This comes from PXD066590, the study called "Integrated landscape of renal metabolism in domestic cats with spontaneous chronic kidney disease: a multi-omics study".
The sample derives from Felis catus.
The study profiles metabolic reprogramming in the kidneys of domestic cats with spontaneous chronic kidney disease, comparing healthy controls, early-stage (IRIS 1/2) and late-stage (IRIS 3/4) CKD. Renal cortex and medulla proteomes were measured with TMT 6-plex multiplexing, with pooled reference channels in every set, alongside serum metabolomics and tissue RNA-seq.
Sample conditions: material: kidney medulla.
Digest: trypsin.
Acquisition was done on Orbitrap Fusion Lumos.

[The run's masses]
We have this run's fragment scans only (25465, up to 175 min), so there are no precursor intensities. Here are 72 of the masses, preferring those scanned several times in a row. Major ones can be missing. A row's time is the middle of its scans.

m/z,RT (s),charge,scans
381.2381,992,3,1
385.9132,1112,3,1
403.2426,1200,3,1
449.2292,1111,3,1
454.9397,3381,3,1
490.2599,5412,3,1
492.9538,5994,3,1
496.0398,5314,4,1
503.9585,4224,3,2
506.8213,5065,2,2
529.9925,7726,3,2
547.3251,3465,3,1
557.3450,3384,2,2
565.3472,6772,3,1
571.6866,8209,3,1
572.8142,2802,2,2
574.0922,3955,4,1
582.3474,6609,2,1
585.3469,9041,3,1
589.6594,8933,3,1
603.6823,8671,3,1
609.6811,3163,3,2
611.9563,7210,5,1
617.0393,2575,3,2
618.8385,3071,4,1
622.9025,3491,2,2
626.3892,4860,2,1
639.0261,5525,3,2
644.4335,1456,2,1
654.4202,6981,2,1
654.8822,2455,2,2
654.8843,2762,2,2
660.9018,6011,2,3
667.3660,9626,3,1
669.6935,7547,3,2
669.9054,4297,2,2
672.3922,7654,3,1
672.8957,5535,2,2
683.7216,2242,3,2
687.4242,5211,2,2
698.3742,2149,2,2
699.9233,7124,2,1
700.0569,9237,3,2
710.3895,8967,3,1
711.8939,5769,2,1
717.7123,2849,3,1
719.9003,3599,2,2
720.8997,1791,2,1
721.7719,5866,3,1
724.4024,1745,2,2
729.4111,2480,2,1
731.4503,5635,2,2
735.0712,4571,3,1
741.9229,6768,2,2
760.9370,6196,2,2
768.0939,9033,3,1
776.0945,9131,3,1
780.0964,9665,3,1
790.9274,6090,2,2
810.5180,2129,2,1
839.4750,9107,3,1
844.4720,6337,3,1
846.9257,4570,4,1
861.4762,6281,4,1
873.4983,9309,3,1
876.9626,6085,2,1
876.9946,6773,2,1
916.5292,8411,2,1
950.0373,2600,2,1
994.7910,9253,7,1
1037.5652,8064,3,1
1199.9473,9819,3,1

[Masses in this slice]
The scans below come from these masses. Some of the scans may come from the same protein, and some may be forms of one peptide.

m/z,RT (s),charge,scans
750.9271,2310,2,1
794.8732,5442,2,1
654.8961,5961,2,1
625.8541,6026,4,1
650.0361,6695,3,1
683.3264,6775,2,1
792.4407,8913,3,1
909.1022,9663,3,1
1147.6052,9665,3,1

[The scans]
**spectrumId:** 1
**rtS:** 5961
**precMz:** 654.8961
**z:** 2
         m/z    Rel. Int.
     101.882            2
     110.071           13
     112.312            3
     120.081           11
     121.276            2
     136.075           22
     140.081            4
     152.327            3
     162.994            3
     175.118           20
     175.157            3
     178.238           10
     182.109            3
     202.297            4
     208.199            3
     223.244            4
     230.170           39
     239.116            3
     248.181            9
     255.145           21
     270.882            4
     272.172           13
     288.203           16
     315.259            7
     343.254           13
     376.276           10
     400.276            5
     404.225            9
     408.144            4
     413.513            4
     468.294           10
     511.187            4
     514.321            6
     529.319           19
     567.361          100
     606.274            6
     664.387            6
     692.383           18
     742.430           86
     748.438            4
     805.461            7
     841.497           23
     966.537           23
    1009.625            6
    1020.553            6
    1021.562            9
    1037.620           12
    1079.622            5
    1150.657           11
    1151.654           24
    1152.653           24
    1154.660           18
Peptide: (tmt)-IGGGIDVPVPR (confidence 99%)
Source protein: K Homology domain-containing protein (KHSRP, A0ABI8ASL3)
Peaks accounted for:
- 175.118: y1
- 272.172: y2
- 468.294: y4
- 567.361: y5
- 966.537: y10
- 343.254: b1
- 400.276: b2
- 514.321: b4
- 742.430: b6
- 841.497: b7
- 1037.620: b9
- 255.145: y2-NH3
- 315.259: a1
- 1009.625: a9
- 230.170: intact tag

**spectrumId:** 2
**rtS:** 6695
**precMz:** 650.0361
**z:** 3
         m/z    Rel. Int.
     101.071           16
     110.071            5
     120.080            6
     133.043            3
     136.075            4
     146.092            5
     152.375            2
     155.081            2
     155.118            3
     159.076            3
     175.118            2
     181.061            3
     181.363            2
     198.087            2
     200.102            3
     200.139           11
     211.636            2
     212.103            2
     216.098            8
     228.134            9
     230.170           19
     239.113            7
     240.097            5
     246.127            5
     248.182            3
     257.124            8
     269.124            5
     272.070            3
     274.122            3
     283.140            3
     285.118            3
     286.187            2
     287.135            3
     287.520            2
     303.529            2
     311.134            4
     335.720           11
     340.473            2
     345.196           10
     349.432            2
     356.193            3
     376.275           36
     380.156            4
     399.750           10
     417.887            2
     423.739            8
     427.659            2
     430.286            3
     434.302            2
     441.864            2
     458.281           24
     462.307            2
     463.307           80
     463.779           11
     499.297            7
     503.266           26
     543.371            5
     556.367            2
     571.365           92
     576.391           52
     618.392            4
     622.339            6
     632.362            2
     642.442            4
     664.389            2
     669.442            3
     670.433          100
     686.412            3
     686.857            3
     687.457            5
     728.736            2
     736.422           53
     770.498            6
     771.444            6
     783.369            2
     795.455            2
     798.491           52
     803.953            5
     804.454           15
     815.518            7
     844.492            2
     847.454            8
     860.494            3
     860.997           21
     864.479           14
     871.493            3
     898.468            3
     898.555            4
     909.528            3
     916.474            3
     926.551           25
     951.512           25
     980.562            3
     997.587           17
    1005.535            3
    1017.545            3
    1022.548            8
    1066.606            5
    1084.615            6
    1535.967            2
Peptide: (tmt)-DLLVQQASQC(cam)LSK(tmt) (confidence 99%)
Source protein: Uncharacterized protein (HNRNPUL2, A0ABI7YLJ9)
Peaks accounted for:
- 376.275: y1
- 463.307: y2
- 576.391: y3
- 736.422: y4
- 864.479: y5
- 951.512: y6
- 1022.548: y7
- 345.196: b1
- 458.281: b2
- 571.365: b3
- 670.433: b4
- 798.491: b5
- 926.551: b6
- 997.587: b7
- 1084.615: b8
- 847.454: y5-NH3
- 423.739: y5-H2O 2+
- 503.266: y7-NH3 2+
- 909.528: b6-NH3
- 980.562: b7-NH3
- 1066.606: b8-H2O
- 430.286: a2
- 543.371: a3
- 642.442: a4
- 770.498: a5
- 898.555: a6
- 159.076: AS internal
- 198.087: SQ-H2O internal
- 200.102: QA internal
- 200.139: VQ-CO internal
- 216.098: SQ internal
- 228.134: VQ internal
- 246.127: C(cam)L-CO internal
- 257.124: QQ internal
- 269.124: QAS-H2O internal
- 274.122: C(cam)L internal
- 287.135: QAS internal
- 356.193: VQQ internal
- 101.071: imm Q
- 133.043: imm C(cam)
- 230.170: intact tag

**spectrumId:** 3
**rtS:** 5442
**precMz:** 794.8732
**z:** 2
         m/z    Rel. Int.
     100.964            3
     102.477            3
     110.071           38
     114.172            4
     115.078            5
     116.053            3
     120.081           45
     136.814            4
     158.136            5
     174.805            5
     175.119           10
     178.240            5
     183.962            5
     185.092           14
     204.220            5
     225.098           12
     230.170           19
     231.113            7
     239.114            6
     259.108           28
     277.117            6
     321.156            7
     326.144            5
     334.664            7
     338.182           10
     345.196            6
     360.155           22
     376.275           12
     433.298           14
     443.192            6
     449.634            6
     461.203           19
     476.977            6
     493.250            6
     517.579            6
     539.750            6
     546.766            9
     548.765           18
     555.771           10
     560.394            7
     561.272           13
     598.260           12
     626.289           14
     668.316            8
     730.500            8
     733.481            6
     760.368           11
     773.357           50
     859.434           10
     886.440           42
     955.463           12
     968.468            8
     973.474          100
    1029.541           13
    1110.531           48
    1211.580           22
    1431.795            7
Peptide: (ac)-SFTTHSIFSSNYR (confidence 99%)
Source protein: IF rod domain-containing protein (KRT18, A0ABI8AM73)
Peaks accounted for:
- 175.119: y1
- 338.182: y2
- 626.289: y5
- 773.357: y6
- 886.440: y7
- 973.474: y8
- 1110.531: y9
- 555.771: y9 2+
- 1211.580: y10
- 277.117: b2
- 321.156: y2-NH3
- 955.463: y8-H2O
- 546.766: y9-H2O 2+
- 259.108: b2-H2O
- 360.155: b3-H2O
- 461.203: b4-H2O
- 598.260: b5-H2O
- 225.098: HS internal
- 239.114: TH internal
- 326.144: THS internal
- 110.071: imm H
- 120.081: imm F

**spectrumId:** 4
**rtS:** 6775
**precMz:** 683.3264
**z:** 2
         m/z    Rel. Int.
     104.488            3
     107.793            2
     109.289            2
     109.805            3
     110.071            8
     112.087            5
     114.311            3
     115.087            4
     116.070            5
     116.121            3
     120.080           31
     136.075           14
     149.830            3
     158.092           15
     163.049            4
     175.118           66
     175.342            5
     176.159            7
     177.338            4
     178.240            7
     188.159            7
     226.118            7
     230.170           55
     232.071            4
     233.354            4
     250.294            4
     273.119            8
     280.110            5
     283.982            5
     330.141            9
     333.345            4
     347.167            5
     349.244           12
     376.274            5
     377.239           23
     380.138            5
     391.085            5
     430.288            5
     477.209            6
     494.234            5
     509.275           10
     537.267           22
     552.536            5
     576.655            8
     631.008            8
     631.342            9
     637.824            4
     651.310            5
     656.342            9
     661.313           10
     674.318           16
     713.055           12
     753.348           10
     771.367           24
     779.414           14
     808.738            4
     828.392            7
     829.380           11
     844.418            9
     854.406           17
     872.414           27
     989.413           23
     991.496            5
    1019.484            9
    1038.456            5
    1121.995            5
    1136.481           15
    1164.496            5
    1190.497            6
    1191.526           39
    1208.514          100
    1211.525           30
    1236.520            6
Peptide: (tmt)-FC(cam)FSTFGDR (confidence 99%)
Source protein: Glucosylceramidase beta 3 (gene/pseudogene) (GBA3, A0ABI7ZGT9)
Peaks accounted for:
- 175.118: y1
- 347.167: y3
- 494.234: y4
- 829.380: y7
- 989.413: y8
- 377.239: b1
- 537.267: b2
- 771.367: b4
- 872.414: b5
- 1019.484: b6
- 1191.526: b8
- 158.092: y1-NH3
- 273.119: y2-NH3
- 330.141: y3-NH3
- 477.209: y4-NH3
- 854.406: b5-H2O
- 349.244: a1
- 509.275: a2
- 656.342: a3
- 844.418: a5
- 674.318: prec-H2O 2+
- 112.087: imm R-NH3
- 120.080: imm F
- 230.170: intact tag

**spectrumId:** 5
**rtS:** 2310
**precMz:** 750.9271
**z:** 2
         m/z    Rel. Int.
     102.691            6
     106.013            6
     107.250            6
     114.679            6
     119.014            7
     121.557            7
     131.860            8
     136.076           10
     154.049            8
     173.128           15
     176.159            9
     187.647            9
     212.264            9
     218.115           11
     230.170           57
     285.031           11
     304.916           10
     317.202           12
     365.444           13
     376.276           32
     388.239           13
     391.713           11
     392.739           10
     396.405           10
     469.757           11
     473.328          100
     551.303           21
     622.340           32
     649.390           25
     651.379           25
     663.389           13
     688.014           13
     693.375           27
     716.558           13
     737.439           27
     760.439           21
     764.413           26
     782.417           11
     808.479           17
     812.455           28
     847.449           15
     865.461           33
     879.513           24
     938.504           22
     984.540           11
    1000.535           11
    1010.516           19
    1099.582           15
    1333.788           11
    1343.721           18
Peptide: (tmt)-SAYAAATYPK(tmt) (confidence 99%)
Source protein: Hepatocyte growth factor-regulated tyrosine kinase substrate (HGS, A0ABI7ZP91)
Peaks accounted for:
- 376.276: y1
- 473.328: y2
- 737.439: y4
- 808.479: y5
- 879.513: y6
- 317.202: b1
- 388.239: b2
- 551.303: b3
- 622.340: b4
- 693.375: b5
- 764.413: b6
- 865.461: b7
- 847.449: b7-H2O
- 1010.516: b8-H2O
- 136.076: imm Y
- 230.170: intact tag

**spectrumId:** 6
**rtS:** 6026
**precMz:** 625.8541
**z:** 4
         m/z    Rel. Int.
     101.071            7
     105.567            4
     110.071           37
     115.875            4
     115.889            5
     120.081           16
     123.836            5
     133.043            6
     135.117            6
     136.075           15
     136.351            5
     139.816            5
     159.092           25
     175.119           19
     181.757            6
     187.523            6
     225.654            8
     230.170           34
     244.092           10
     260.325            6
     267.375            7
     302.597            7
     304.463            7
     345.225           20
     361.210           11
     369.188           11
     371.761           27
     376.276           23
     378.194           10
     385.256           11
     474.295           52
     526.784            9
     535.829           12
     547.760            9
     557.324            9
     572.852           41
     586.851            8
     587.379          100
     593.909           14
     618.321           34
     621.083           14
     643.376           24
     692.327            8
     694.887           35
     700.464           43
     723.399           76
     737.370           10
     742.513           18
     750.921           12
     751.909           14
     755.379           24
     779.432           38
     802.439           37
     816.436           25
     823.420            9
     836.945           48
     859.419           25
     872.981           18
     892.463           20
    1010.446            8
Peptide: (tmt)-MILIQDGSQNTNVDK(tmt)PLR (confidence 99%)
Source protein: K Homology domain-containing protein (KHSRP, A0ABI8ASL3)
Peaks accounted for:
- 175.119: y1
- 385.256: y3
- 742.513: y4
- 371.761: y4 2+
- 535.829: y7 2+
- 643.376: y9 2+
- 750.921: y11 2+
- 779.432: y12 2+
- 836.945: y13 2+
- 361.210: b1
- 474.295: b2
- 587.379: b3
- 700.464: b4
- 892.463: y14-NH3 2+
- 101.071: imm Q
- 230.170: intact tag

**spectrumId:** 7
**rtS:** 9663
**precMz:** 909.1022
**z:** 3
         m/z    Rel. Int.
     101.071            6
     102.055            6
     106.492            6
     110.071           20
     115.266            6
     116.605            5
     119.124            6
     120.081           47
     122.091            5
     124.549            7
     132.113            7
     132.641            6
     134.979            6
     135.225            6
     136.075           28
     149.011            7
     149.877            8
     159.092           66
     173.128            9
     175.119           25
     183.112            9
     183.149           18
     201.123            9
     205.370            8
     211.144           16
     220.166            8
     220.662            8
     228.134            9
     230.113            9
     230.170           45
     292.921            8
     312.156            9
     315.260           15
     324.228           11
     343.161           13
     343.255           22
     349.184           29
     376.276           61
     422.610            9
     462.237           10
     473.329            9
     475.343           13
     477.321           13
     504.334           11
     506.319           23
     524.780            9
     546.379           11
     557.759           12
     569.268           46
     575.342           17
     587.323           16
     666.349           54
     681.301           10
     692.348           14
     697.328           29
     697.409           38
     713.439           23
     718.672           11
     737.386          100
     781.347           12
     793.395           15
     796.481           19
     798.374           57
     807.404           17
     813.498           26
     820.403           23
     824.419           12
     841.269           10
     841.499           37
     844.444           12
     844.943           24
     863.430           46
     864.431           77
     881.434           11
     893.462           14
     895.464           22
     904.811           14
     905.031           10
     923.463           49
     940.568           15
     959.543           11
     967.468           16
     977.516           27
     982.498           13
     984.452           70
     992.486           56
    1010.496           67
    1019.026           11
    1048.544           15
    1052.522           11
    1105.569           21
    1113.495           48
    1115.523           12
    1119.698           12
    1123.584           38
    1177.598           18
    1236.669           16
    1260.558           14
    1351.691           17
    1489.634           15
Peptide: (tmt)-LYC(cam)AWSLLDNFEWTQGYSSR (confidence 99%)
Source protein: Glucosylceramidase beta 3 (gene/pseudogene) (GBA3, A0ABI7ZGT9)
Peaks accounted for:
- 175.119: y1
- 349.184: y3
- 569.268: y5
- 697.328: y6
- 798.374: y7
- 984.452: y8
- 1113.495: y9
- 1260.558: y10
- 1489.634: y12
- 343.255: b1
- 506.319: b2
- 666.349: b3
- 737.386: b4
- 923.463: b5
- 1010.496: b6
- 1123.584: b7
- 1236.669: b8
- 1351.691: b9
- 781.347: y7-NH3
- 992.486: b6-H2O
- 1105.569: b7-H2O
- 315.260: a1
- 895.464: a5
- 982.498: a6
- 173.128: SL-CO internal
- 183.112: SL-H2O internal
- 201.123: SL internal
- 230.113: TQ internal
- 343.161: LDN internal
- 101.071: imm Q
- 102.055: imm E
- 120.081: imm F
- 136.075: imm Y
- 159.092: imm W
- 230.170: intact tag

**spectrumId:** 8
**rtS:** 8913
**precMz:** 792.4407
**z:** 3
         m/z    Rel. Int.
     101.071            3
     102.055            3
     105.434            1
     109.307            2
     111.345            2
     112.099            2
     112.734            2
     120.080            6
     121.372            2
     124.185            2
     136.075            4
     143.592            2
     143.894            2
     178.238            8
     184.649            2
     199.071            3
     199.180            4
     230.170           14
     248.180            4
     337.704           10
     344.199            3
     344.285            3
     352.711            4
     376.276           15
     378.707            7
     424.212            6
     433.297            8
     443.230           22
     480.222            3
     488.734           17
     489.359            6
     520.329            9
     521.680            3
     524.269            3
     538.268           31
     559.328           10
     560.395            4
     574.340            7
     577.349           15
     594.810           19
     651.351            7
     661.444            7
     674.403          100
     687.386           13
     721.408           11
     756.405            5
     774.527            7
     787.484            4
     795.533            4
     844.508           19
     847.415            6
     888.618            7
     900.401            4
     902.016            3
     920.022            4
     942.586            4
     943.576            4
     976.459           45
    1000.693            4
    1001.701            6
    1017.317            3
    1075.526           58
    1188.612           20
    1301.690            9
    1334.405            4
Peptide: (tmt)-TIDQC(cam)EVILMVGLPGSGK(tmt) (confidence 99%)
Source protein: Uncharacterized protein (HNRNPUL2, A0ABI7YLJ9)
Peaks accounted for:
- 376.276: y1
- 433.297: y2
- 520.329: y3
- 577.349: y4
- 674.403: y5
- 337.704: y5 2+
- 787.484: y6
- 844.508: y7
- 943.576: y8
- 559.328: b3
- 687.386: b4
- 847.415: b5
- 976.459: b6
- 1075.526: b7
- 1188.612: b8
- 1301.690: b9
- 344.199: LMV internal
- 101.071: imm Q
- 102.055: imm E
- 230.170: intact tag

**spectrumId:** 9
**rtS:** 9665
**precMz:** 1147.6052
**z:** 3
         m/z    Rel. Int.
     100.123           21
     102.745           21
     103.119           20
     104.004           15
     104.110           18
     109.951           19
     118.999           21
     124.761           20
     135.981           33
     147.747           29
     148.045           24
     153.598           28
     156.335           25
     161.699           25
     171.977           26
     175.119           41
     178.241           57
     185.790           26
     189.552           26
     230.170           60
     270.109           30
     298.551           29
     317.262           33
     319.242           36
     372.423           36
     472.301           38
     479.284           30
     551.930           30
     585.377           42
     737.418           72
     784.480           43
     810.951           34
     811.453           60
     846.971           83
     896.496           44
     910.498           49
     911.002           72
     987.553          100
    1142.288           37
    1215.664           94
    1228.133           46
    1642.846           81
Peptide: (tmt)-LELAQYREVAAFAQFGSDLDAATQQLLSR (confidence 90%)
Source protein: ATP synthase subunit alpha (ATP5F1A, A0ABI7YD11)
Peaks accounted for:
- 175.119: y1
- 987.553: y9
- 1215.664: y11
- 472.301: b2
- 585.377: b3
- 784.480: b5
- 737.418: b11 2+
- 810.951: b12 2+
- 910.498: b14 2+
- 230.170: intact tag
- 811.453: b12 2+ 13C
- 911.002: b14 2+ 13C

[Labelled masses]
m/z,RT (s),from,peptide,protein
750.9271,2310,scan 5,(tmt)-SAYAAATYPK(tmt),HGS
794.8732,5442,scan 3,(ac)-SFTTHSIFSSNYR,KRT18
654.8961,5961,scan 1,(tmt)-IGGGIDVPVPR,KHSRP
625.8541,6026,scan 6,(tmt)-MILIQDGSQNTNVDK(tmt)PLR,KHSRP
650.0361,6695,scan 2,(tmt)-DLLVQQASQC(cam)LSK(tmt),HNRNPUL2
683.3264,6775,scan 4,(tmt)-FC(cam)FSTFGDR,GBA3
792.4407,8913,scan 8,(tmt)-TIDQC(cam)EVILMVGLPGSGK(tmt),HNRNPUL2
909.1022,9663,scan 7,(tmt)-LYC(cam)AWSLLDNFEWTQGYSSR,GBA3
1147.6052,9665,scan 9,(tmt)-LELAQYREVAAFAQFGSDLDAATQQLLSR,ATP5F1A

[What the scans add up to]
- Scans 1 and 6: 2 peptides of K Homology domain-containing protein (KHSRP, A0ABI8ASL3). These scans cover residues 270-287 and 324-334 of its 713 residues.
- Scans 2 and 8: 2 peptides of Uncharacterized protein (HNRNPUL2, A0ABI7YLJ9). These scans cover residues 449-466 and 510-522 of its 747 residues.
- Scans 4 and 7: 2 peptides of Glucosylceramidase beta 3 (gene/pseudogene) (GBA3, A0ABI7ZGT9). These scans cover residues 148-156 and 413-432 of its 469 residues.